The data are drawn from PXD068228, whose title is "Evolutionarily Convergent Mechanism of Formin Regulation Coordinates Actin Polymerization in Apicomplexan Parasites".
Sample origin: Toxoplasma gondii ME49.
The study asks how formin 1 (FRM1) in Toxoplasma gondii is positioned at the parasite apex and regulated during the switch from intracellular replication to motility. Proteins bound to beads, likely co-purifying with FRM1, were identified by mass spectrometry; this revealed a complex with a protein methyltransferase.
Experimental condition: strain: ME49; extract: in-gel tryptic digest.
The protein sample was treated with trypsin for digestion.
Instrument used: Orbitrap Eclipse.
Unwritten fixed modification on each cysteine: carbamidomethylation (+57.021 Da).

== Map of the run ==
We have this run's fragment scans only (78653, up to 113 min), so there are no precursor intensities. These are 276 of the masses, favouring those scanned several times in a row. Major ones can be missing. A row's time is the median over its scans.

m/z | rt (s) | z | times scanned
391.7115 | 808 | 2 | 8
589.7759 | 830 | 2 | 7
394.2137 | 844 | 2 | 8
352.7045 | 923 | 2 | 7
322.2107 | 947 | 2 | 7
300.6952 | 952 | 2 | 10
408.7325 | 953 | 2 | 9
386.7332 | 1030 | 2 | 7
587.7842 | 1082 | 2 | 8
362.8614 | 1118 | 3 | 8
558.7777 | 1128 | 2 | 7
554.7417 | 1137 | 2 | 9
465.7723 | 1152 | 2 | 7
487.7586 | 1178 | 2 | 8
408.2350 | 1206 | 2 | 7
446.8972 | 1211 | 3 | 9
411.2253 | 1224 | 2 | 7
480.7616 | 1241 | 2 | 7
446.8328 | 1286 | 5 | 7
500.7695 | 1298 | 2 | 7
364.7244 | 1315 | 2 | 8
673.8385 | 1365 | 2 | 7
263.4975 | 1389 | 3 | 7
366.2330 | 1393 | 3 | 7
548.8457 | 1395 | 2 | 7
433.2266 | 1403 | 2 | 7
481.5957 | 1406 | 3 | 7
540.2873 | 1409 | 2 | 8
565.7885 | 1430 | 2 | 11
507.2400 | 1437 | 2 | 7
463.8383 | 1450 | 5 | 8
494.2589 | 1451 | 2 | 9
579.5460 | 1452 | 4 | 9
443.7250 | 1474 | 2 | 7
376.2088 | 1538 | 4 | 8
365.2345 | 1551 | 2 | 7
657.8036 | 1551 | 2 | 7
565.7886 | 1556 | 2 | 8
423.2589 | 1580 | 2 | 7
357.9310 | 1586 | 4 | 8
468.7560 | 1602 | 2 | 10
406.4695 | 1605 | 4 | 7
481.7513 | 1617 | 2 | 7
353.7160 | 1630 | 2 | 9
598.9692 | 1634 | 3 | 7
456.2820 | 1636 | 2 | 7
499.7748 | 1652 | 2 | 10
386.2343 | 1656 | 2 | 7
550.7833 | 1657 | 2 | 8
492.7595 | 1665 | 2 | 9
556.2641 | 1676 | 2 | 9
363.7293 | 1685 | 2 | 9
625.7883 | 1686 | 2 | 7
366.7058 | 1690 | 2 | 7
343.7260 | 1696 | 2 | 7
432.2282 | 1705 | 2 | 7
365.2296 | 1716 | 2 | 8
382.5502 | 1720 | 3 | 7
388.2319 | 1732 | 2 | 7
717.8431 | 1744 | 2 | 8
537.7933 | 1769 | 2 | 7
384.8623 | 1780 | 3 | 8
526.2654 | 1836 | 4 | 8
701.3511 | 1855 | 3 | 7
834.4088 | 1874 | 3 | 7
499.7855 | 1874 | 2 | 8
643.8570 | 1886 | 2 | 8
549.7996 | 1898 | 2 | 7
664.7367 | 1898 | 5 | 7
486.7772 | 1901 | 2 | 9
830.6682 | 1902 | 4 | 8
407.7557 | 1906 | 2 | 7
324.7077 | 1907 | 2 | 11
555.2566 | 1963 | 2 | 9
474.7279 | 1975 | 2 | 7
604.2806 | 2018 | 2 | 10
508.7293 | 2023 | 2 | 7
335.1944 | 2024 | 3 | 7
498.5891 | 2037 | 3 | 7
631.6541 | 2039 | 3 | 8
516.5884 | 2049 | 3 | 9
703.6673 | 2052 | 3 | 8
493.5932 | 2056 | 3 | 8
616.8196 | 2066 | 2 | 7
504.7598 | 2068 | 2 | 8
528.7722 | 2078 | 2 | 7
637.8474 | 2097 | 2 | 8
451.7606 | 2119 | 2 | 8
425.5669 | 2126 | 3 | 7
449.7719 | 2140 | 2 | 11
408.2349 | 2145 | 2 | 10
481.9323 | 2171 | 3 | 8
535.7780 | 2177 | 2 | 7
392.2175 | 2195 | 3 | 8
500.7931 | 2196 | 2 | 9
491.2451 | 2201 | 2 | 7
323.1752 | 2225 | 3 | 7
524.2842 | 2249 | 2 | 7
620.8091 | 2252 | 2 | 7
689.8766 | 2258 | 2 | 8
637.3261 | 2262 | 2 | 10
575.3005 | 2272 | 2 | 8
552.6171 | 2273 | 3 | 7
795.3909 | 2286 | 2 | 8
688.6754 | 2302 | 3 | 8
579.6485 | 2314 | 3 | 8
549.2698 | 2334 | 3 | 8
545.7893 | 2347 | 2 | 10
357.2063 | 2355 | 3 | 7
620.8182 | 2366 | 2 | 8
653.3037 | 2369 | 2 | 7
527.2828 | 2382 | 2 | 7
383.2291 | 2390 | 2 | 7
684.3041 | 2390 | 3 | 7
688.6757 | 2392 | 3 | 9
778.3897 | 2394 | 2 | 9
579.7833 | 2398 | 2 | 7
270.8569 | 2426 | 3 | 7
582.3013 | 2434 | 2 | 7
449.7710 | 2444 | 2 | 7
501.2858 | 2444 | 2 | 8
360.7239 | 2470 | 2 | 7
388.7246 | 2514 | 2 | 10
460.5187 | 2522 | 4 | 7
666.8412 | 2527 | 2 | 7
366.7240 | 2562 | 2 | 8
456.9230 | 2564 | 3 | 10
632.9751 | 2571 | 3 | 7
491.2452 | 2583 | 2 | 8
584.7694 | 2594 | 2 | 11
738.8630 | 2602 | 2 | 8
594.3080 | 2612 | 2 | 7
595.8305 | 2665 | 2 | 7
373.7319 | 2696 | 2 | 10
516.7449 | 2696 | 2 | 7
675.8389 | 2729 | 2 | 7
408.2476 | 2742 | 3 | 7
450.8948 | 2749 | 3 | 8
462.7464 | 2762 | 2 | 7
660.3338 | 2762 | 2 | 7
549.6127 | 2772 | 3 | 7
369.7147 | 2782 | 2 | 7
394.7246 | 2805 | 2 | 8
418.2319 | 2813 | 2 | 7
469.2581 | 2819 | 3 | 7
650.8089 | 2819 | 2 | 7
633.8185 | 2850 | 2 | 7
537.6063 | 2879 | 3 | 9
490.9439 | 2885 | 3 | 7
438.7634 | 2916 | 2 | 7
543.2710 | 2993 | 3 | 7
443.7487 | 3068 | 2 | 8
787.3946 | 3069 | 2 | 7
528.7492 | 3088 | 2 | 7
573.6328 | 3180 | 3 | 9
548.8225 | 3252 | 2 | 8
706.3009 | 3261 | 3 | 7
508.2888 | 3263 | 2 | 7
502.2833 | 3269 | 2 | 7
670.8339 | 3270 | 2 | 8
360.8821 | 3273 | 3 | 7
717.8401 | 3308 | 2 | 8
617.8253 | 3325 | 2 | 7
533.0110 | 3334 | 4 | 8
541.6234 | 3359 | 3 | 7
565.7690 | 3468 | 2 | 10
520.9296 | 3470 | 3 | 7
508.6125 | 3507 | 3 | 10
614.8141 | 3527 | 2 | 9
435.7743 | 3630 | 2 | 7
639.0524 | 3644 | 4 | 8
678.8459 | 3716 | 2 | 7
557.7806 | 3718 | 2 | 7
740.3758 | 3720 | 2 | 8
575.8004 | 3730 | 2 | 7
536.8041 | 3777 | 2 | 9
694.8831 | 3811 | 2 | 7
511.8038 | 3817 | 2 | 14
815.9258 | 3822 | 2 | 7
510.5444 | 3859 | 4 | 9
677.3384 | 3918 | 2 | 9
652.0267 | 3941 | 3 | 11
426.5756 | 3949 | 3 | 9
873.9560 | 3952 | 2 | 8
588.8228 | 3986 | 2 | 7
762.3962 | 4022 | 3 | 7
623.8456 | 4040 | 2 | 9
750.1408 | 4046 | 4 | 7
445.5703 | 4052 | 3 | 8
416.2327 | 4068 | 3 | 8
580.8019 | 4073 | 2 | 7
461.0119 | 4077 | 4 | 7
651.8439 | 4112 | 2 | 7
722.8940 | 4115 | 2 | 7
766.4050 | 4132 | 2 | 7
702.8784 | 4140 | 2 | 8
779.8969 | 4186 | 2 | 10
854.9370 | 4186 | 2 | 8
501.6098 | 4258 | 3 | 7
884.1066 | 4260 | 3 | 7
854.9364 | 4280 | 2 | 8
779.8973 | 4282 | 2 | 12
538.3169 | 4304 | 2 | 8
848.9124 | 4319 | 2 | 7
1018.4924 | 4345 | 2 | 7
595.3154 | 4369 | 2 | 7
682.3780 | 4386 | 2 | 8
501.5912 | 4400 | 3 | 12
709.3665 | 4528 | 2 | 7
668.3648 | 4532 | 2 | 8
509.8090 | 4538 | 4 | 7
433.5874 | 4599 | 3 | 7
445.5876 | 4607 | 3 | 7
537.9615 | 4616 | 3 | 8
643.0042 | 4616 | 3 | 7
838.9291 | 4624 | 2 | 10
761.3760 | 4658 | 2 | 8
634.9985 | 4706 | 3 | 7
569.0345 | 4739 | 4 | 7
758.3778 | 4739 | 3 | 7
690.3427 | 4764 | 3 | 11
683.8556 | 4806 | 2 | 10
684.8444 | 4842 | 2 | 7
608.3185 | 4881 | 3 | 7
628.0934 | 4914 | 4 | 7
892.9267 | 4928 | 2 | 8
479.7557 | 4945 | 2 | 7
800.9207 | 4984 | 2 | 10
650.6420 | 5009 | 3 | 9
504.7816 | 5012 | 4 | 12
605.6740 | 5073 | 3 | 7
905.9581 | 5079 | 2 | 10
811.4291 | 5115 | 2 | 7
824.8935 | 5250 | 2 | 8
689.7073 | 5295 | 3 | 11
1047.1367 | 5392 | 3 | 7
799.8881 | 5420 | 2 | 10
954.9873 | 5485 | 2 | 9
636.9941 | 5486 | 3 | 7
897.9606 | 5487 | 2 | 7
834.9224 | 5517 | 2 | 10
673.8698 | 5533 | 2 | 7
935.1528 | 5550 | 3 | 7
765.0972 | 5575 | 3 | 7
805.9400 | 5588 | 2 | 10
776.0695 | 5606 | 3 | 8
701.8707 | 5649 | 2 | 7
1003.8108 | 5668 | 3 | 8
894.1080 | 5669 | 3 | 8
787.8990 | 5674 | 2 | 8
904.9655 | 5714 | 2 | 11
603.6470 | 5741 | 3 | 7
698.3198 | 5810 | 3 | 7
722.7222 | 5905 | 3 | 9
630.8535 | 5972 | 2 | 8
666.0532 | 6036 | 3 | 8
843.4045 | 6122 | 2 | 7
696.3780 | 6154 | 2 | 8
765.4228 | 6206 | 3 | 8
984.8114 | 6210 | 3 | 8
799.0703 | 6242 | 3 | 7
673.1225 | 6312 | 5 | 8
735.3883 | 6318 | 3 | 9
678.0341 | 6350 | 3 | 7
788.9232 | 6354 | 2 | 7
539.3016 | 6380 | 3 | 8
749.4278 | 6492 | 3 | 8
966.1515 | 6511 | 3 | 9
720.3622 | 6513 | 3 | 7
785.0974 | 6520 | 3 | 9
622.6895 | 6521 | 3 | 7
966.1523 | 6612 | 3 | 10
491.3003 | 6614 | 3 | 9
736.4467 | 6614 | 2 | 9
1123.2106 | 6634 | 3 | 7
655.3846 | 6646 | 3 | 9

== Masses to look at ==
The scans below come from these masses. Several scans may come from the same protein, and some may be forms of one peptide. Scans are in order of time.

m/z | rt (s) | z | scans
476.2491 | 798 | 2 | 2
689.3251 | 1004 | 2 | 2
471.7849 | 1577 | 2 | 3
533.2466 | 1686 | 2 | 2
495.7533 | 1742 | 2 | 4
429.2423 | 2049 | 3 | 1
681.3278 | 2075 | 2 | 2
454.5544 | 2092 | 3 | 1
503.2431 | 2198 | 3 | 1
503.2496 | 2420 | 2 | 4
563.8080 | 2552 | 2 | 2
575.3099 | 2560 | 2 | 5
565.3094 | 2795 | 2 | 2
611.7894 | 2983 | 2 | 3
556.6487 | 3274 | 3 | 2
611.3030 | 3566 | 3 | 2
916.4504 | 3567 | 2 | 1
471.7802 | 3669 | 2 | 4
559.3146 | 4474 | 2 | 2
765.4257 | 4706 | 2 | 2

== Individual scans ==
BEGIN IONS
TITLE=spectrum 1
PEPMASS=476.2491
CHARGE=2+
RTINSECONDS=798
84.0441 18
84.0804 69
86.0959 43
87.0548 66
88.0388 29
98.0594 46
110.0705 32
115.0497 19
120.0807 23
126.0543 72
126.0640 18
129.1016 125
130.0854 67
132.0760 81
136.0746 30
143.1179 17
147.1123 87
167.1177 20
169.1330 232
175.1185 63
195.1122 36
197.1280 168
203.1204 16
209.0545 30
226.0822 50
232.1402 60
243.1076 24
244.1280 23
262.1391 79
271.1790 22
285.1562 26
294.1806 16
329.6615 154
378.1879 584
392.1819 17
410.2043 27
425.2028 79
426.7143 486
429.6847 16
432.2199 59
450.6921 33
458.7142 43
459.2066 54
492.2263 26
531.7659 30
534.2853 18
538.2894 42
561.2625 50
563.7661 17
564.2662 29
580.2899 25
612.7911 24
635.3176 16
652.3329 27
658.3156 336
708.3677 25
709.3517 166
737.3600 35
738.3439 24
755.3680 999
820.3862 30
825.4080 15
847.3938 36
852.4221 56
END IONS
Match: VPPPEAEGR
Assignment confidence: 0.99
Source protein: Inner membrane complex protein IMC2A (TGRH88_047510, A0A7J6K072)
Peak assignments: y1 at 175.12; y2 at 232.14; y4 at 432.22; y5 at 561.26; y6 at 658.32; y6^2 at 329.66; y7 at 755.37; y7^2 at 378.19; y8 at 852.42; y8^2 at 426.71; b2 at 197.13; b3 at 294.18; y7-H2O at 737.36; y7-NH3 at 738.34; a2 at 169.13; internal PP-CO at 167.12; internal PP at 195.11; immonium E-H2O at 84.04

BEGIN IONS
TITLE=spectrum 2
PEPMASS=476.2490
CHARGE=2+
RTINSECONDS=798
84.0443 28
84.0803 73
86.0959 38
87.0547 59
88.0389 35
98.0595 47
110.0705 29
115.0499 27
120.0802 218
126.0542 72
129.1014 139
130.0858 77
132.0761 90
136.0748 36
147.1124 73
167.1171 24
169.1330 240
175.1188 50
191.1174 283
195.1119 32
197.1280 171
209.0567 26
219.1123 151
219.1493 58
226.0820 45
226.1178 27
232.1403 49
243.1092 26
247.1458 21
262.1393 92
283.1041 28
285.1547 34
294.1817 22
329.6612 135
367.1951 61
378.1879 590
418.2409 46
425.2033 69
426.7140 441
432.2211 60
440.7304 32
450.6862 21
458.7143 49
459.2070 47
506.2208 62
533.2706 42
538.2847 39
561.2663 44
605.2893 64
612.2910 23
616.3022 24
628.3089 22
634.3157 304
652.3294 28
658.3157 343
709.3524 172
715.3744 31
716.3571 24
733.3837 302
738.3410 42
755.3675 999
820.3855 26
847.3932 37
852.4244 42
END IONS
Same precursor as scan 1 and at about the same time. Shared peaks include scan 1's y4, y5, y6, y6^2, y7, y7^2, y8 and y8^2.
Match: VPPPEAEGR
Assignment confidence: 0.99
Source protein: Inner membrane complex protein IMC2A (TGRH88_047510, A0A7J6K072)
Peak assignments: y1 at 175.12; y2 at 232.14; y4 at 432.22; y5 at 561.27; y6 at 658.32; y6^2 at 329.66; y7 at 755.37; y7^2 at 378.19; y8 at 852.42; y8^2 at 426.71; b2 at 197.13; b3 at 294.18; y7-NH3 at 738.34; a2 at 169.13; internal PP-CO at 167.12; internal PP at 195.11; immonium E-H2O at 84.04

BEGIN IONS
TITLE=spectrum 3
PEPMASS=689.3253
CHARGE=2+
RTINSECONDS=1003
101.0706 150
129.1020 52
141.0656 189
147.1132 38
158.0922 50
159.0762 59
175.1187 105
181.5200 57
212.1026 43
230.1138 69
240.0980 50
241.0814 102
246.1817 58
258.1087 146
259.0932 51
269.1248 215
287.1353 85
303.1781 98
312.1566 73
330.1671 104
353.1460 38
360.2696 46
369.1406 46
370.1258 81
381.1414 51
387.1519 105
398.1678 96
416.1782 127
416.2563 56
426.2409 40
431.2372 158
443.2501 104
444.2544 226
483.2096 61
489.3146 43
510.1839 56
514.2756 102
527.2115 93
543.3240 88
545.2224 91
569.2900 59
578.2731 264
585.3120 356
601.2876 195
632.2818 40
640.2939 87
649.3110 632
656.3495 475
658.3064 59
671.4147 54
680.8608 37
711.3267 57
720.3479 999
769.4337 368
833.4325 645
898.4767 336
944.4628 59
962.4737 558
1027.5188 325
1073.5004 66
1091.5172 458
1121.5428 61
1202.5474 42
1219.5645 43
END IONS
Match: GTQEELAAM(+15.99)QQR
Assignment confidence: 0.99
Source protein: Inner membrane complex protein IMC2A (TGRH88_047510, A0A7J6K072)
Peak assignments: y1 at 175.12; y2 at 303.18; y3 at 431.24; y4 at 578.27; y5 at 649.31; y6 at 720.35; y7 at 833.43; y8 at 962.47; y9 at 1091.52; b2 at 159.08; b3 at 287.14; b4 at 416.18; b5 at 545.22; b6 at 658.31; y1-NH3 at 158.09; y4-CH4SO at 514.28; y5-CH4SO at 585.31; y5-NH3 at 632.28; y6-CH4SO at 656.35; y7-CH4SO at 769.43; y8-CH4SO at 898.48; y8-H2O at 944.46; y9-CH4SO at 1027.52; y9-H2O at 1073.50; y10-NH3 at 1202.55; y10-H2O^2 at 601.29; b2-H2O at 141.07; b3-H2O at 269.12; b4-H2O at 398.17; b5-H2O at 527.21; b6-H2O at 640.29; b7-H2O at 711.33; internal TQ-H2O at 212.10; internal TQ at 230.11; internal QE-H2O at 240.10; internal EE-H2O at 241.08; internal QE at 258.11; internal EE at 259.09; internal QEE-H2O at 369.14; internal QEE at 387.15; immonium Q at 101.07

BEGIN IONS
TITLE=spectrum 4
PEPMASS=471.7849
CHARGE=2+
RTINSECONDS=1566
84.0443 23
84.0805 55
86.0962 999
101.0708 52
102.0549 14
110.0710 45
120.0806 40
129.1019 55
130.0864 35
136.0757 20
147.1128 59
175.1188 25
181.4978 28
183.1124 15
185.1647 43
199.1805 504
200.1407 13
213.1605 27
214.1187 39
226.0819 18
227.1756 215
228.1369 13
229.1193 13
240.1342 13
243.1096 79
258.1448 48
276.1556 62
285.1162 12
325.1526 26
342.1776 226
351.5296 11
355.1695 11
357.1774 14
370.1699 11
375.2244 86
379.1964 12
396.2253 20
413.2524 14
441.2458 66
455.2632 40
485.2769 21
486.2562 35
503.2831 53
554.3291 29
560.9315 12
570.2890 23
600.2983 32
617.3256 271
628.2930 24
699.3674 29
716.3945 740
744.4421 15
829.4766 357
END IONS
Match: ILVNQVEK
Assignment confidence: 0.99
Source protein: Inner membrane complex protein IMC2A (TGRH88_047510, A0A7J6K072)
Peak assignments: y1 at 147.11; y2 at 276.16; y3 at 375.22; y4 at 503.28; y5 at 617.33; y6 at 716.39; y7 at 829.48; b2 at 227.18; y1-H2O at 129.10; y1-NH3 at 130.09; y2-H2O at 258.14; y4-H2O at 485.28; y4-NH3 at 486.26; y5-NH3 at 600.30; y6-NH3 at 699.37; a2 at 199.18; internal LV-CO at 185.16; internal LV at 213.16; internal VN at 214.12; internal VE at 229.12; internal NQ at 243.11; internal VNQ at 342.18; internal QVE at 357.18; internal VNQV at 441.25; internal LVNQ at 455.26; immonium E-H2O at 84.04; immonium K-NH3 at 84.08; immonium L/I at 86.10; immonium Q at 101.07; immonium E at 102.05

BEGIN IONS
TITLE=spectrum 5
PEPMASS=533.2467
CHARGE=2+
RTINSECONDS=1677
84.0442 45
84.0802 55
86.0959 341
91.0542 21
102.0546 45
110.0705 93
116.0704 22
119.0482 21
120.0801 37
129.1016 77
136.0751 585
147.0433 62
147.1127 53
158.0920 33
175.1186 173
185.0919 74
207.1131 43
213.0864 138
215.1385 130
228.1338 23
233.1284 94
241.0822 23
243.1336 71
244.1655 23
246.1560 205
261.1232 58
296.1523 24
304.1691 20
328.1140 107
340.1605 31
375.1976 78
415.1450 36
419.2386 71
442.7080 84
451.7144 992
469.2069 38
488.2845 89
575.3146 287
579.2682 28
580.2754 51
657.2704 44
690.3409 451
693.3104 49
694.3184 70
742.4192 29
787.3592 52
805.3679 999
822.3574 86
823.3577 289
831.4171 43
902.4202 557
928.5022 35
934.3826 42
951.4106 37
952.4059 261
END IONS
Match: YPDDSLEAR
Assignment confidence: 0.99
Source protein: Inner membrane complex protein IMC2A (TGRH88_047510, A0A7J6K072)
Peak assignments: y1 at 175.12; y2 at 246.16; y3 at 375.20; y4 at 488.28; y5 at 575.31; y6 at 690.34; y7 at 805.37; y8 at 902.42; y8^2 at 451.71; b2 at 261.12; y1-NH3 at 158.09; y7-H2O at 787.36; y8-H2O^2 at 442.71; a2 at 233.13; internal PD-CO at 185.09; internal PD at 213.09; internal PDD at 328.11; internal PDDS at 415.15; internal PDDSLE at 657.27; immonium E-H2O at 84.04; immonium L/I at 86.10; immonium E at 102.05; immonium Y at 136.08
Another precursor seems to contribute: IEENCPFR [z=2] - b2 at 243.13; y3 at 419.24; y4 at 579.27; y5 at 693.31; y6 at 822.36

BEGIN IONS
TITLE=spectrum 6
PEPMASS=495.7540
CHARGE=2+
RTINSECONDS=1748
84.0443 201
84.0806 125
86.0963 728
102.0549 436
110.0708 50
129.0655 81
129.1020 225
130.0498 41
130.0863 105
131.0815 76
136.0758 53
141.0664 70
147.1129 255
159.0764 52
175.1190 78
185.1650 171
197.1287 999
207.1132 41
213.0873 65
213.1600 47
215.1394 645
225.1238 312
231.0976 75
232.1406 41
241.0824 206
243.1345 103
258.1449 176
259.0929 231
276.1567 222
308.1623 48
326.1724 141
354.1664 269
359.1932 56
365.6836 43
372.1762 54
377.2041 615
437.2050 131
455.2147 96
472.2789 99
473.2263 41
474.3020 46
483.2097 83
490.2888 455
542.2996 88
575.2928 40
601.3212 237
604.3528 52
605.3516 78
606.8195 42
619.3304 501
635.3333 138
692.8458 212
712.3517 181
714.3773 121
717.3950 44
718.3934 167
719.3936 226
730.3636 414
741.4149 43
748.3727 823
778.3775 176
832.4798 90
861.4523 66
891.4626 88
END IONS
Match: ELEELTEK
Assignment confidence: 0.99
Source protein: Inner membrane complex protein IMC2A (TGRH88_047510, A0A7J6K072)
Peak assignments: y1 at 147.11; y2 at 276.16; y3 at 377.20; y4 at 490.29; y5 at 619.33; y6 at 748.37; y7 at 861.45; b2 at 243.13; b3 at 372.18; y1-H2O at 129.10; y1-NH3 at 130.09; y2-H2O at 258.14; y3-H2O at 359.19; y4-H2O at 472.28; y5-H2O at 601.32; y6-H2O at 730.36; y6-H2O^2 at 365.68; b2-H2O at 225.12; b3-H2O at 354.17; b4-H2O at 483.21; a1 at 102.05; a2 at 215.14; internal TE-H2O at 213.09; internal TE at 231.10; internal EE-H2O at 241.08; internal EE at 259.09; internal EELT at 473.23; immonium E-H2O at 84.04; immonium K-NH3 at 84.08; immonium L/I at 86.10

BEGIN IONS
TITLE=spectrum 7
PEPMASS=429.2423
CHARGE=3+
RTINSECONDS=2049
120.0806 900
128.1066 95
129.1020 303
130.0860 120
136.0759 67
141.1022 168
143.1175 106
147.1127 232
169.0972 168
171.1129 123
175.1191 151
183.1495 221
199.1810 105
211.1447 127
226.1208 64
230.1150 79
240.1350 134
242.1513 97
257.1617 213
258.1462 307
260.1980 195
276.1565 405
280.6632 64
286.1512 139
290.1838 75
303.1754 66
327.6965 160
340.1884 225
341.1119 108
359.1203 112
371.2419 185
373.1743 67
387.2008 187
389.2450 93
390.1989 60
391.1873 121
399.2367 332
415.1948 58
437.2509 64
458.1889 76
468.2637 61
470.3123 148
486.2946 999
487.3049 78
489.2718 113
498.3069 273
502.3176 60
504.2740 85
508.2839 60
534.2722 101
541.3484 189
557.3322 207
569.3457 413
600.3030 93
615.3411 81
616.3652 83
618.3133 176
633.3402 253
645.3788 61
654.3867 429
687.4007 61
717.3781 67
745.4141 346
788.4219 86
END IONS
Match: REIVAVENDIK
Assignment confidence: 0.99
Source protein: Inner membrane complex protein IMC2A (TGRH88_047510, A0A7J6K072)
Peak assignments: y1 at 147.11; y2 at 260.20; y4 at 489.27; y5 at 618.31; y6 at 717.38; y7 at 788.42; b2 at 286.15; b3 at 399.24; b4 at 498.31; b5 at 569.35; y1-H2O at 129.10; y1-NH3 at 130.09; y5-H2O at 600.30; a3 at 371.24; a4 at 470.31; a5 at 541.35; internal END-H2O at 341.11; internal END at 359.12; internal VEND at 458.19

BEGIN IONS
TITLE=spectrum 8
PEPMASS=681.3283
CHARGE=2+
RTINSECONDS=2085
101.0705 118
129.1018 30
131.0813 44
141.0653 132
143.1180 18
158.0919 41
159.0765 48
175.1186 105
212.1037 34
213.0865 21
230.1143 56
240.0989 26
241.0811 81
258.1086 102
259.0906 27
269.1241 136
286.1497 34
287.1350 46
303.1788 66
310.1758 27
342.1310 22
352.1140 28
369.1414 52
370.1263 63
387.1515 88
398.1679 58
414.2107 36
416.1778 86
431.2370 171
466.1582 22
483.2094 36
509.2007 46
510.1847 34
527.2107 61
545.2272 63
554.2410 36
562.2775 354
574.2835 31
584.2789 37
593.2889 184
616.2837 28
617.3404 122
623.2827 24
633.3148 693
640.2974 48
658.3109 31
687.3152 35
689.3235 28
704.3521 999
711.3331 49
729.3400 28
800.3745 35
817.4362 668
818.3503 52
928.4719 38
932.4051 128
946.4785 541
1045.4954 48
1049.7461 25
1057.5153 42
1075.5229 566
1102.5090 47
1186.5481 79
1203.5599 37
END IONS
Relative to scan 3, the neutral mass is about 15.99 Da lighter. Shared peaks include that scan's b2, b3, b4, b6, y1, y2 and y3. Moved by the same mass: scan 3's y4 to 562.28, y5 to 633.31, y6 to 704.35, y7 to 817.44, y8 to 946.48.
Match: GTQEELAAMQQR
Assignment confidence: 0.99
Source protein: Inner membrane complex protein IMC2A (TGRH88_047510, A0A7J6K072)
Peak assignments: y1 at 175.12; y2 at 303.18; y3 at 431.24; y4 at 562.28; y5 at 633.31; y6 at 704.35; y7 at 817.44; y8 at 946.48; y9 at 1075.52; b2 at 159.08; b3 at 287.14; b4 at 416.18; b6 at 658.31; b7 at 729.34; b8 at 800.37; y1-NH3 at 158.09; y2-NH3 at 286.15; y3-NH3 at 414.21; y5-NH3 at 616.28; y8-H2O at 928.47; y9-H2O at 1057.52; y10-NH3 at 1186.55; y10-H2O^2 at 593.29; b2-H2O at 141.07; b3-H2O at 269.12; b4-H2O at 398.17; b5-H2O at 527.21; b6-H2O at 640.30; b7-H2O at 711.33; a2 at 131.08; internal TQ-H2O at 212.10; internal TQ at 230.11; internal QE-H2O at 240.10; internal EE-H2O at 241.08; internal QE at 258.11; internal EE at 259.09; internal QEE-H2O at 369.14; internal QEE at 387.15; immonium Q at 101.07

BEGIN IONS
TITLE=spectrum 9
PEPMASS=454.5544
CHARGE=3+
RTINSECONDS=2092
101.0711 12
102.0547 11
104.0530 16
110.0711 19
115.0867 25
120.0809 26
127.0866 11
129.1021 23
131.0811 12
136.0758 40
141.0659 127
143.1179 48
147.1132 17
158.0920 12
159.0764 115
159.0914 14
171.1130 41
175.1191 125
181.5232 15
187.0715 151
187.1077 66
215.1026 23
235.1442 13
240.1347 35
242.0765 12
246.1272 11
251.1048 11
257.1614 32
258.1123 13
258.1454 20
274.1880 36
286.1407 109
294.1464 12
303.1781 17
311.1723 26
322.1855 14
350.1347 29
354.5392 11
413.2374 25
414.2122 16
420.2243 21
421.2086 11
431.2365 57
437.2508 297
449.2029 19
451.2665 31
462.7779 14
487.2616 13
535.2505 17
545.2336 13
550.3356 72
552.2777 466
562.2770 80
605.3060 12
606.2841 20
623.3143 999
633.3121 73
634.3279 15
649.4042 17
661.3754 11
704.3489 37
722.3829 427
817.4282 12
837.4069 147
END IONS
Same neutral mass as scan 8, in a different charge state and at about the same time. Shared peaks include scan 8's b2, y1, y2, y3, y4, y5, y6 and y7.
Match: GTQEELAAMQQR
Assignment confidence: 0.99
Source protein: Inner membrane complex protein IMC2A (TGRH88_047510, A0A7J6K072)
Peak assignments: y1 at 175.12; y2 at 303.18; y3 at 431.24; y4 at 562.28; y5 at 633.31; y6 at 704.35; y7 at 817.43; b2 at 159.08; y1-NH3 at 158.09; y3-NH3 at 414.21; b2-H2O at 141.07; a2 at 131.08; immonium Q at 101.07; immonium E at 102.05; immonium M at 104.05
Another precursor seems to contribute: ADVADYVR [z=2] - b2 at 187.07; y2 at 274.19; b3 at 286.14; y3 at 437.25; y4 at 552.28; y5 at 623.31; y6 at 722.38; y7 at 837.41

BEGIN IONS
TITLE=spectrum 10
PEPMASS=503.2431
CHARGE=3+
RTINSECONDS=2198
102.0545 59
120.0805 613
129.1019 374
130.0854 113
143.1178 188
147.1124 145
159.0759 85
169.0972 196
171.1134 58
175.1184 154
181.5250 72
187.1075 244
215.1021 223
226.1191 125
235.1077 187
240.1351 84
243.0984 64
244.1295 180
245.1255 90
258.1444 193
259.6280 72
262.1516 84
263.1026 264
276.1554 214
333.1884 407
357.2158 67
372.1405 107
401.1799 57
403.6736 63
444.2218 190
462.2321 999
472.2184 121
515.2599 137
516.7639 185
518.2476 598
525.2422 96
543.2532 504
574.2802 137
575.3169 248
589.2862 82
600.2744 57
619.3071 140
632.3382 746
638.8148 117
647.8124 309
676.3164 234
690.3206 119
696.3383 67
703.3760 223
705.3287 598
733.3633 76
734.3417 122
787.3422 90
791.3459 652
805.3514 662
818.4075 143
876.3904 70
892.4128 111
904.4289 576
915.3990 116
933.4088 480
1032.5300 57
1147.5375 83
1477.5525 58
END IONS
Match: ERDAAFDAGLEASR
Assignment confidence: 0.99
Source protein: Inner membrane complex protein IMC2A (TGRH88_047510, A0A7J6K072)
Peak assignments: y1 at 175.12; y2 at 262.15; y3 at 333.19; y4 at 462.23; y5 at 575.32; y6 at 632.34; y7 at 703.38; y8 at 818.41; b3 at 401.18; b4 at 472.22; b5 at 543.25; b6 at 690.32; b7 at 805.35; b8 at 876.39; b9 at 933.41; y2-NH3 at 245.13; y4-H2O at 444.22; b5-H2O at 525.24; b7-H2O at 787.34; b9-H2O at 915.40; a1 at 102.05; a5 at 515.26; internal GL-CO at 143.12; internal AS at 159.08; internal GL at 171.11; internal FD-CO at 235.11; internal FD at 263.10; immonium F at 120.08

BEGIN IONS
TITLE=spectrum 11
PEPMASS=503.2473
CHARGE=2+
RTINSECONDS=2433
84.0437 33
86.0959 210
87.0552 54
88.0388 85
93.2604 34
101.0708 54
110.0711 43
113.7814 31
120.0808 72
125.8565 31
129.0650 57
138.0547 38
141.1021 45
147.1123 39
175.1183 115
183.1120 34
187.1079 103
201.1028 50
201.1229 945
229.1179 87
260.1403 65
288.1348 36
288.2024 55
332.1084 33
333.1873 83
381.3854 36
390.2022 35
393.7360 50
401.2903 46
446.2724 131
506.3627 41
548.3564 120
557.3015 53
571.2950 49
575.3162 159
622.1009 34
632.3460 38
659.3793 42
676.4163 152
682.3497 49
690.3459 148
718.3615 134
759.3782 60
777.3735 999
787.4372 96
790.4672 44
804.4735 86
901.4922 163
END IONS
Match: DISDELGTR
Assignment confidence: 0.99
Source protein: Inner membrane complex protein IMC2A (TGRH88_047510, A0A7J6K072)
Peak assignments: y1 at 175.12; y3 at 333.19; y4 at 446.27; y5 at 575.32; y6 at 690.35; y7 at 777.37; b2 at 229.12; y5-H2O at 557.30; a1 at 88.04; a2 at 201.12; internal SDE at 332.11; immonium E-H2O at 84.04; immonium L/I at 86.10
Another precursor seems to contribute: NSQQFLLR [z=2] - y2 at 288.20; y3 at 401.29; y4 at 548.36; y5 at 676.42; y6 at 804.47

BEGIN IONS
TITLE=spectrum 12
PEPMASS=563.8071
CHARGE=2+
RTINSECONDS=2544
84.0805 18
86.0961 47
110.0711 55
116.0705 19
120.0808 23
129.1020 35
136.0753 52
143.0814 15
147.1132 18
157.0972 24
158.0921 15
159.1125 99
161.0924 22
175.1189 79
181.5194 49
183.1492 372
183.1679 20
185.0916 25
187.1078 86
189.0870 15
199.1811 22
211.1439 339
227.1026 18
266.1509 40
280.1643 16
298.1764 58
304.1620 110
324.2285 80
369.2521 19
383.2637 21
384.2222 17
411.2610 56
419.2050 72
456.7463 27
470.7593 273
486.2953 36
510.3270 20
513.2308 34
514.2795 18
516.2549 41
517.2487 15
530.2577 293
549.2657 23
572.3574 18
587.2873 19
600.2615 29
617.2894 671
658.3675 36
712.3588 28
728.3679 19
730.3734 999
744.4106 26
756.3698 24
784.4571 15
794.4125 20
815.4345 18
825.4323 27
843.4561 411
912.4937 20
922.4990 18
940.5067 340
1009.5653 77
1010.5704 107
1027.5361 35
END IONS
Match: VSPLLSPEER
Assignment confidence: 0.99
Source protein: Inner membrane complex protein IMC2A (TGRH88_047510, A0A7J6K072)
Peak assignments: y1 at 175.12; y2 at 304.16; y4 at 530.26; y5 at 617.29; y6 at 730.37; y7 at 843.46; y8 at 940.51; y8^2 at 470.76; y9 at 1027.54; y9^2 at 514.28; b2 at 187.11; b5 at 510.33; y1-NH3 at 158.09; y4-NH3 at 513.23; y5-NH3 at 600.26; y6-H2O at 712.36; y8-H2O at 922.50; b3-H2O at 266.15; a2 at 159.11; internal SP-CO at 157.10; internal PL-CO at 183.15; internal SP at 185.09; internal PL at 211.14; internal PE at 227.10; internal SPL-H2O at 280.16; internal SPL at 298.18; internal PLL at 324.23; internal SPLL at 411.26; immonium L/I at 86.10

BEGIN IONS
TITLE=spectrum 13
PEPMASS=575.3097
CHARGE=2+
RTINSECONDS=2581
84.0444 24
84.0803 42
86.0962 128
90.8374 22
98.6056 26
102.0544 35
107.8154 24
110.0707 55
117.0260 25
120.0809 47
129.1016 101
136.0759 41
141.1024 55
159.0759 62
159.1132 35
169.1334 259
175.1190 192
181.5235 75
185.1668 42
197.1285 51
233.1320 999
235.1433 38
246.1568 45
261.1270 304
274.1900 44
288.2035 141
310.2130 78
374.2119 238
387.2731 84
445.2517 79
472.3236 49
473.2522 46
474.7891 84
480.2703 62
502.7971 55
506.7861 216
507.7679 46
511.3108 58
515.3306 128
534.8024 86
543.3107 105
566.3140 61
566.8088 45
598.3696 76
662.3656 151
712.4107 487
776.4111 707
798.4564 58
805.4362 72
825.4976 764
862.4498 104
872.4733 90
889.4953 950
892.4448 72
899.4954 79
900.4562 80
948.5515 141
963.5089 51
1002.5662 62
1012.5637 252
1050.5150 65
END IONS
Match: M(+15.99)ILNM(+15.99)QVIR
Assignment confidence: 0.99
Source protein: Inner membrane complex protein IMC2A (TGRH88_047510, A0A7J6K072)
Peak assignments: y1 at 175.12; y2 at 288.20; y3 at 387.27; y4 at 515.33; y5 at 662.37; y6 at 776.41; y7 at 889.50; y7^2 at 445.25; b2 at 261.13; b3 at 374.21; y5-CH4SO at 598.37; y6-CH4SO at 712.41; y7-CH4SO at 825.50; y7-NH3 at 872.47; b2-CH4SO at 197.13; b3-CH4SO at 310.21; a2 at 233.13; precursor-CH4SO^2 at 543.31; immonium Q-NH3 at 84.04; immonium L/I at 86.10

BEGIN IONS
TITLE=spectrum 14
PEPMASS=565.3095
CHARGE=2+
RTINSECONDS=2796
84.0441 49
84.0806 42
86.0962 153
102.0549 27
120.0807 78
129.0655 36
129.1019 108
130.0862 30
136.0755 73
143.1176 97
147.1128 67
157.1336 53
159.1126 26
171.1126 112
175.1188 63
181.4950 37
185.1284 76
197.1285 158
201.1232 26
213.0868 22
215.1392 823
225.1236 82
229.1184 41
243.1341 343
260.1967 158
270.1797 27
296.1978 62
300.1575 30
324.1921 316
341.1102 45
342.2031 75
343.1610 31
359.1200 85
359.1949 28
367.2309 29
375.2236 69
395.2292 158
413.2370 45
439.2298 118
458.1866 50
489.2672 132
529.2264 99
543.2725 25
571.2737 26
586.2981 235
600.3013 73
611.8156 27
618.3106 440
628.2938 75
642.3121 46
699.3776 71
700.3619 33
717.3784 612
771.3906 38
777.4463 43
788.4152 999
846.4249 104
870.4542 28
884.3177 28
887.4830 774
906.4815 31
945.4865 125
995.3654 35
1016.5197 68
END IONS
Relative to scan 7, the neutral mass is about 156.10 Da lighter. Shared peaks include that scan's y1, y2, y4, y5, y6 and y7. Moved by the same mass: that scan's b3 to 243.13 (b2 here), b4 to 342.20 (b3 here), b5 to 413.24 (b4 here).
Match: EIVAVENDIK
Assignment confidence: 0.99
Source protein: Inner membrane complex protein IMC2A (TGRH88_047510, A0A7J6K072)
Peak assignments: y1 at 147.11; y2 at 260.20; y3 at 375.22; y4 at 489.27; y5 at 618.31; y6 at 717.38; y6^2 at 359.19; y7 at 788.42; y8 at 887.48; b2 at 243.13; b3 at 342.20; b4 at 413.24; y1-H2O at 129.10; y1-NH3 at 130.09; y5-H2O at 600.30; y7-NH3 at 771.39; y8-NH3 at 870.45; b2-H2O at 225.12; b3-H2O at 324.19; b4-H2O at 395.23; a1 at 102.05; a2 at 215.14; internal VA-CO at 143.12; internal VA at 171.11; internal VE-CO at 201.12; internal VE at 229.12; internal VAV at 270.18; internal AVE at 300.16; internal END-H2O at 341.11; internal VEN at 343.16; internal END at 359.12; internal VEND at 458.19; immonium E-H2O at 84.04; immonium K-NH3 at 84.08; immonium L/I at 86.10

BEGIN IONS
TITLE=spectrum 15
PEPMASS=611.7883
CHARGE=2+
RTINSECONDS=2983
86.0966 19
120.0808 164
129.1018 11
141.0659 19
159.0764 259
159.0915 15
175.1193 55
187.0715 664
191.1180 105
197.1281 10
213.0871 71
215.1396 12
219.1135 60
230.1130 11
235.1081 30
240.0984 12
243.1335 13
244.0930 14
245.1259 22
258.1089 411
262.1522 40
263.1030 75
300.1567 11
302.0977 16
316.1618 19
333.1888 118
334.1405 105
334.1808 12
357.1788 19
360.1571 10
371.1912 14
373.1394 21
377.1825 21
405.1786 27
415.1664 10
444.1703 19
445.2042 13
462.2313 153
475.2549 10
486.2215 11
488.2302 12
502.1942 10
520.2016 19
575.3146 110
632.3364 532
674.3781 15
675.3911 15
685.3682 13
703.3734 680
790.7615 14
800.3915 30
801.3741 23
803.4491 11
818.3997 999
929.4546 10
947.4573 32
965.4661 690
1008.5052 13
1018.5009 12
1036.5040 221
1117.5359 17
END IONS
Compared with scan 10, the neutral mass is about 285.15 Da lighter. The peaks in common include that scan's y1, y2, y3, y4, y5, y6, y7 and y8. Shifted by that mass: scan 10's b4 to 187.07 (b2 here), b5 to 258.11 (b3 here), b6 to 405.18 (b4 here), b7 to 520.20 (b5 here).
Match: DAAFDAGLEASR
Assignment confidence: 0.99
Source protein: Inner membrane complex protein IMC2A (TGRH88_047510, A0A7J6K072)
Peak assignments: y1 at 175.12; y2 at 262.15; y3 at 333.19; y4 at 462.23; y5 at 575.31; y6 at 632.34; y7 at 703.37; y8 at 818.40; y9 at 965.47; y10 at 1036.50; b2 at 187.07; b3 at 258.11; b4 at 405.18; b5 at 520.20; y2-NH3 at 245.13; y3-NH3 at 316.16; y4-NH3 at 445.20; y7-H2O at 685.37; y8-H2O at 800.39; y8-NH3 at 801.37; y9-H2O at 947.46; y10-H2O at 1018.50; b3-H2O at 240.10; b5-H2O at 502.19; a2 at 159.08; a3 at 230.11; a4 at 377.18; internal AF-CO at 191.12; internal LE-CO at 215.14; internal AF at 219.11; internal FD-CO at 235.11; internal LE at 243.13; internal DAG at 244.09; internal FD at 263.10; internal GLE at 300.16; internal AFD at 334.14; internal DAGL at 357.18; internal AGLE at 371.19; immonium L/I at 86.10; immonium F at 120.08

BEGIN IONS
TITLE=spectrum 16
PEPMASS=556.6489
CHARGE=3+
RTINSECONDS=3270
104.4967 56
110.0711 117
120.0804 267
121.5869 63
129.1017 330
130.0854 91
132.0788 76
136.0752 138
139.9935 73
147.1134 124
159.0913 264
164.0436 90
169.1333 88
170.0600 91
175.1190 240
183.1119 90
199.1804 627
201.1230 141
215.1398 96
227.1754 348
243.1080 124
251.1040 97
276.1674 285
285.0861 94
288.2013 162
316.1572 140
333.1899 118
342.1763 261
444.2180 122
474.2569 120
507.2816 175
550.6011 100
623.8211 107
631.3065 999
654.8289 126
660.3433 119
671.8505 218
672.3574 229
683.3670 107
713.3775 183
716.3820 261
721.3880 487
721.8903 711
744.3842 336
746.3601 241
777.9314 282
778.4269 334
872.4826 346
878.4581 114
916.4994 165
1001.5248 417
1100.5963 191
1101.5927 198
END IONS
Compared with scan 4, the neutral mass is about 725.37 Da heavier. Shared peaks include scan 4's b2. Shifted by that mass: scan 4's y1 to 872.48 (y7 here), y2 to 1001.52 (y8 here), y3 to 1100.60 (y9 here).
Match: ILVNQVEKLPEETR
Assignment confidence: 0.99
Source protein: Inner membrane complex protein IMC2A (TGRH88_047510, A0A7J6K072)
Peak assignments: y1 at 175.12; y2 at 276.17; y5 at 631.31; y5^2 at 316.16; y6 at 744.38; y7 at 872.48; y8 at 1001.52; y9 at 1100.60; y11^2 at 671.85; y12^2 at 721.39; y13^2 at 777.93; b2 at 227.18; a2 at 199.18; internal NQ at 243.11; internal VNQ at 342.18; y11^2+i at 672.36; y12^2+i at 721.89; y13^2+i at 778.43; y9+i at 1101.59

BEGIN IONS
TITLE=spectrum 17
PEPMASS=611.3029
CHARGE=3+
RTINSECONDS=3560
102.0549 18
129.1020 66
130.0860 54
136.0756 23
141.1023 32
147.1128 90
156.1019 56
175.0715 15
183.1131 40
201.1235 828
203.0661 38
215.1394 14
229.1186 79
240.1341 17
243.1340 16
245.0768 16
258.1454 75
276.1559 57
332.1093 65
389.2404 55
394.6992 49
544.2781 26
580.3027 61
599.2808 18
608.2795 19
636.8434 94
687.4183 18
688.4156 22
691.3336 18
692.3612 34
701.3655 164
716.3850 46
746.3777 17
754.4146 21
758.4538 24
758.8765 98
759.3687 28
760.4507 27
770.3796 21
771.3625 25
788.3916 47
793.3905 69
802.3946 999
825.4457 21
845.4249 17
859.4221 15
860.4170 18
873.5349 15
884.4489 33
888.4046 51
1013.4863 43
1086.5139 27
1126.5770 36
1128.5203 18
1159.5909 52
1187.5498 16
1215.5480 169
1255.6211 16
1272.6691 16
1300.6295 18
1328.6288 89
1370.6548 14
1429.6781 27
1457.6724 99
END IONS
Relative to scan 11, the neutral mass is about 826.41 Da heavier. Recurring here: that scan's b2. Shifted by that mass: scan 11's y3 to 1159.59 (y10 here), y4 to 1272.67 (y11 here).
Match: DISDELGTREPTELEK
Assignment confidence: 0.99
Source protein: Inner membrane complex protein IMC2A (TGRH88_047510, A0A7J6K072)
Peak assignments: y1 at 147.11; y2 at 276.16; y3 at 389.24; y6 at 716.39; y7 at 845.42; y10 at 1159.59; y10^2 at 580.30; y11 at 1272.67; y11^2 at 636.84; y12^2 at 701.37; y13^2 at 758.88; y14^2 at 802.39; b2 at 229.12; y1-H2O at 129.10; y1-NH3 at 130.09; y2-H2O at 258.15; y12-H2O^2 at 692.36; y14-H2O^2 at 793.39; a2 at 201.12; internal SD-CO at 175.07; internal SD at 203.07; internal EL-CO at 215.14; internal EL at 243.13; internal DE at 245.08; internal SDE at 332.11; immonium E at 102.05

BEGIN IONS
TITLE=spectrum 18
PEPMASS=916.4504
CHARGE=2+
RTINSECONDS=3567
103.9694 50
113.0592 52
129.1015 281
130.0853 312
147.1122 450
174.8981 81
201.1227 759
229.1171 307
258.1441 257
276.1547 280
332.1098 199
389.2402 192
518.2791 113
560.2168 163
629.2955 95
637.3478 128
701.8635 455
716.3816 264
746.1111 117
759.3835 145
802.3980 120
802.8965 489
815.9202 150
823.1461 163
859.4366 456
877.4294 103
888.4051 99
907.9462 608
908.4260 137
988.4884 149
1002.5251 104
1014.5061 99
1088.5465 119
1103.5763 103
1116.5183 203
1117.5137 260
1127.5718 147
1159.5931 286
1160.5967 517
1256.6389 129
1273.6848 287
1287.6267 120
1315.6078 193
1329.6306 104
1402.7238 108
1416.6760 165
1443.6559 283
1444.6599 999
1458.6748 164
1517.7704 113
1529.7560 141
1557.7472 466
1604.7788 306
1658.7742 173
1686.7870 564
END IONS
Same neutral mass as scan 17, at another charge and at about the same time. Shared peaks include scan 17's b2, y1, y2, y3, y6, y10 and y14^2.
Match: DISDELGTREPTELEK
Assignment confidence: 0.99
Source protein: Inner membrane complex protein IMC2A (TGRH88_047510, A0A7J6K072)
Peak assignments: y1 at 147.11; y2 at 276.15; y3 at 389.24; y4 at 518.28; y6 at 716.38; y10 at 1159.59; y14^2 at 802.40; b2 at 229.12; b5 at 560.22; b10 at 1116.52; b13 at 1443.66; y1-H2O at 129.10; y1-NH3 at 130.09; y2-H2O at 258.14; a2 at 201.12; precursor-NH3^2 at 907.95; internal SDE at 332.11; b10+i at 1117.51

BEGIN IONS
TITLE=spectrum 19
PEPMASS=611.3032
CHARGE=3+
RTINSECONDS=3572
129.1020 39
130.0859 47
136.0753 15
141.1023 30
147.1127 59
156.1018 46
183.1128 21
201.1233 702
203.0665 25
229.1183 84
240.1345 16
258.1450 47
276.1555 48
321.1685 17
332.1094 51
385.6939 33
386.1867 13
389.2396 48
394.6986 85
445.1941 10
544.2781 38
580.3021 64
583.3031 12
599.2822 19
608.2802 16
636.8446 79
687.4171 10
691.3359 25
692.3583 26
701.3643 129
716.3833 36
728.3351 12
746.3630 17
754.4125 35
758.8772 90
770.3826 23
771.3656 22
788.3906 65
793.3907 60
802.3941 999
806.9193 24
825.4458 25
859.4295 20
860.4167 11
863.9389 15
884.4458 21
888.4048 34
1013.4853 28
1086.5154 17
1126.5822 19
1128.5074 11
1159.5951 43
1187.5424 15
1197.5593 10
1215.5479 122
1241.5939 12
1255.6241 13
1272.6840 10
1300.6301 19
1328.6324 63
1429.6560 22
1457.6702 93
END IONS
The same precursor as scan 17 and at about the same time. The peaks in common include that scan's y6, y10, y10^2, y11, y11^2, y12^2, y13^2 and y14^2.
Match: DISDELGTREPTELEK
Assignment confidence: 0.99
Source protein: Inner membrane complex protein IMC2A (TGRH88_047510, A0A7J6K072)
Peak assignments: y1 at 147.11; y2 at 276.16; y3 at 389.24; y6 at 716.38; y10 at 1159.60; y10^2 at 580.30; y11 at 1272.68; y11^2 at 636.84; y12^2 at 701.36; y13^2 at 758.88; y14^2 at 802.39; b2 at 229.12; y1-H2O at 129.10; y1-NH3 at 130.09; y2-H2O at 258.15; y12-H2O^2 at 692.36; y14-H2O^2 at 793.39; a2 at 201.12; internal SD at 203.07; internal SDE at 332.11; internal ISDE at 445.19

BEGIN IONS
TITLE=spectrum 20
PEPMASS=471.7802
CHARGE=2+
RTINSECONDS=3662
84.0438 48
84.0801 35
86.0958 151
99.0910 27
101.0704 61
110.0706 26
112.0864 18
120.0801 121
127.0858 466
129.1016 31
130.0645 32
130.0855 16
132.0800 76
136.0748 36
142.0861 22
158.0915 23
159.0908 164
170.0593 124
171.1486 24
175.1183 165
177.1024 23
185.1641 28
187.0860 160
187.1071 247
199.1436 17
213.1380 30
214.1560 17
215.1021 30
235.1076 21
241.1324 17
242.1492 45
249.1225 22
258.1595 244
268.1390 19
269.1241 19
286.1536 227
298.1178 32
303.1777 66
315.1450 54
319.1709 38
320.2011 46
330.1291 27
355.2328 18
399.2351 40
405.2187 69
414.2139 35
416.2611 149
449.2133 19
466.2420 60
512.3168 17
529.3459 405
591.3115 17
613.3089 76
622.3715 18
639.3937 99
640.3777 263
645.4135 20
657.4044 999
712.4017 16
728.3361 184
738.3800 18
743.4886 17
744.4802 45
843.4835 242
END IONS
Match: VWQLLQR
Assignment confidence: 0.99
Source protein: Inner membrane complex protein IMC2A (TGRH88_047510, A0A7J6K072)
Peak assignments: y1 at 175.12; y2 at 303.18; y3 at 416.26; y4 at 529.35; y5 at 657.40; y6 at 843.48; b2 at 286.15; b3 at 414.21; b5 at 640.38; y1-NH3 at 158.09; y3-NH3 at 399.24; y4-NH3 at 512.32; b5-H2O at 622.37; a2 at 258.16; internal QL-CO at 214.16; internal QL at 242.15; internal WQ at 315.15; internal QLL at 355.23; immonium Q-NH3 at 84.04; immonium L/I at 86.10; immonium Q at 101.07; immonium R-NH3 at 112.09; immonium W at 159.09

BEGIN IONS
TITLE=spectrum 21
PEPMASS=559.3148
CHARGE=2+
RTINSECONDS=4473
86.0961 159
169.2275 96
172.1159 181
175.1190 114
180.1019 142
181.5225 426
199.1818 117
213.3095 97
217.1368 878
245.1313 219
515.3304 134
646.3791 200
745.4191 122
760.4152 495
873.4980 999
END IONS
Match: MILNMQVIR
Assignment confidence: 0.99
Source protein: Inner membrane complex protein IMC2A (TGRH88_047510, A0A7J6K072)
Peak assignments: y1 at 175.12; y4 at 515.33; y6 at 760.42; y7 at 873.50; b2 at 245.13; a2 at 217.14; immonium L/I at 86.10

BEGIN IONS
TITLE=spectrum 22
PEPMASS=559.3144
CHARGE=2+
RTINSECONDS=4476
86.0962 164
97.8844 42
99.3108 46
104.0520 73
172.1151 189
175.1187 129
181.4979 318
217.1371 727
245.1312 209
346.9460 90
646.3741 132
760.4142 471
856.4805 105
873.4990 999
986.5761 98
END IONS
The same precursor as scan 21 and at about the same time. The peaks in common include scan 21's b2, y1, y6 and y7.
Match: MILNMQVIR
Assignment confidence: 0.99
Source protein: Inner membrane complex protein IMC2A (TGRH88_047510, A0A7J6K072)
Peak assignments: y1 at 175.12; y5 at 646.37; y6 at 760.41; y7 at 873.50; y8 at 986.58; b2 at 245.13; y7-NH3 at 856.48; a2 at 217.14; immonium L/I at 86.10; immonium M at 104.05

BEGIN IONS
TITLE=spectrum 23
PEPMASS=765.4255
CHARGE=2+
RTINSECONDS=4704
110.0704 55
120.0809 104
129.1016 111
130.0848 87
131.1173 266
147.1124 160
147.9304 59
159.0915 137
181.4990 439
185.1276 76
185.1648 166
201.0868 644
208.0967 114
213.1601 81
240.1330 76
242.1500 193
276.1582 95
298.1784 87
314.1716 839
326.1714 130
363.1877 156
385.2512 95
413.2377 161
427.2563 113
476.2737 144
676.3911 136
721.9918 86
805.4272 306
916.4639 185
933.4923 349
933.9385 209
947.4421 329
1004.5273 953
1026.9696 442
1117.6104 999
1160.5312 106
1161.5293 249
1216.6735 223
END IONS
Match: AELVLAQESLLSEK
Assignment confidence: 0.99
Source protein: Inner membrane complex protein IMC2A (TGRH88_047510, A0A7J6K072)
Peak assignments: y1 at 147.11; y2 at 276.16; y3 at 363.19; y4 at 476.27; y6 at 676.39; y7 at 805.43; y8 at 933.49; y9 at 1004.53; y10 at 1117.61; y11 at 1216.67; b2 at 201.09; b3 at 314.17; b4 at 413.24; y1-H2O at 129.10; y1-NH3 at 130.08; y8-NH3 at 916.46; internal LA at 185.13; internal LV-CO at 185.16; internal LV at 213.16

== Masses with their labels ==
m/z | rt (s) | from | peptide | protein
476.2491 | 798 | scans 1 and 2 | VPPPEAEGR | Inner membrane complex protein IMC2A (A0A7J6K072)
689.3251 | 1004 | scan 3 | GTQEELAAM(+15.99)QQR | Inner membrane complex protein IMC2A (A0A7J6K072)
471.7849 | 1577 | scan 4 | ILVNQVEK | Inner membrane complex protein IMC2A (A0A7J6K072)
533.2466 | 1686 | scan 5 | YPDDSLEAR | Inner membrane complex protein IMC2A (A0A7J6K072)
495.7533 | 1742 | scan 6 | ELEELTEK | Inner membrane complex protein IMC2A (A0A7J6K072)
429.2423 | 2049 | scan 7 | REIVAVENDIK | Inner membrane complex protein IMC2A (A0A7J6K072)
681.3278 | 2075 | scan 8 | GTQEELAAMQQR | Inner membrane complex protein IMC2A (A0A7J6K072)
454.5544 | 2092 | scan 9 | GTQEELAAMQQR | Inner membrane complex protein IMC2A (A0A7J6K072)
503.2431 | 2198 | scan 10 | ERDAAFDAGLEASR | Inner membrane complex protein IMC2A (A0A7J6K072)
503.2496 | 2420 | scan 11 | DISDELGTR | Inner membrane complex protein IMC2A (A0A7J6K072)
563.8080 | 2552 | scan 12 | VSPLLSPEER | Inner membrane complex protein IMC2A (A0A7J6K072)
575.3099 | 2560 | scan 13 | M(+15.99)ILNM(+15.99)QVIR | Inner membrane complex protein IMC2A (A0A7J6K072)
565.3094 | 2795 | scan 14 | EIVAVENDIK | Inner membrane complex protein IMC2A (A0A7J6K072)
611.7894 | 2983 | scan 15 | DAAFDAGLEASR | Inner membrane complex protein IMC2A (A0A7J6K072)
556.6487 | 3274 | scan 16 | ILVNQVEKLPEETR | Inner membrane complex protein IMC2A (A0A7J6K072)
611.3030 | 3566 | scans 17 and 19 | DISDELGTREPTELEK | Inner membrane complex protein IMC2A (A0A7J6K072)
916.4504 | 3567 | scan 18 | DISDELGTREPTELEK | Inner membrane complex protein IMC2A (A0A7J6K072)
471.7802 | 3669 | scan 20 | VWQLLQR | Inner membrane complex protein IMC2A (A0A7J6K072)
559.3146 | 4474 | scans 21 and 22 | MILNMQVIR | Inner membrane complex protein IMC2A (A0A7J6K072)
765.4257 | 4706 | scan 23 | AELVLAQESLLSEK | Inner membrane complex protein IMC2A (A0A7J6K072)

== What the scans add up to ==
- Scans 1, 2, 3, 4, 5, 6, 7, 8, 9, 10, 11, 12, 13, 14, 15, 16, 17, 18, 19, 20, 21, 22 and 23: 16 peptides of Inner membrane complex protein IMC2A (TGRH88_047510, A0A7J6K072). These scans cover residues 954-973, 1011-1019, 1061-1072, 1085-1091, 1104-1117, 1142-1157, 1169-1182, 1206-1213, 1220-1242 and 1287-1296 of its 1596 residues.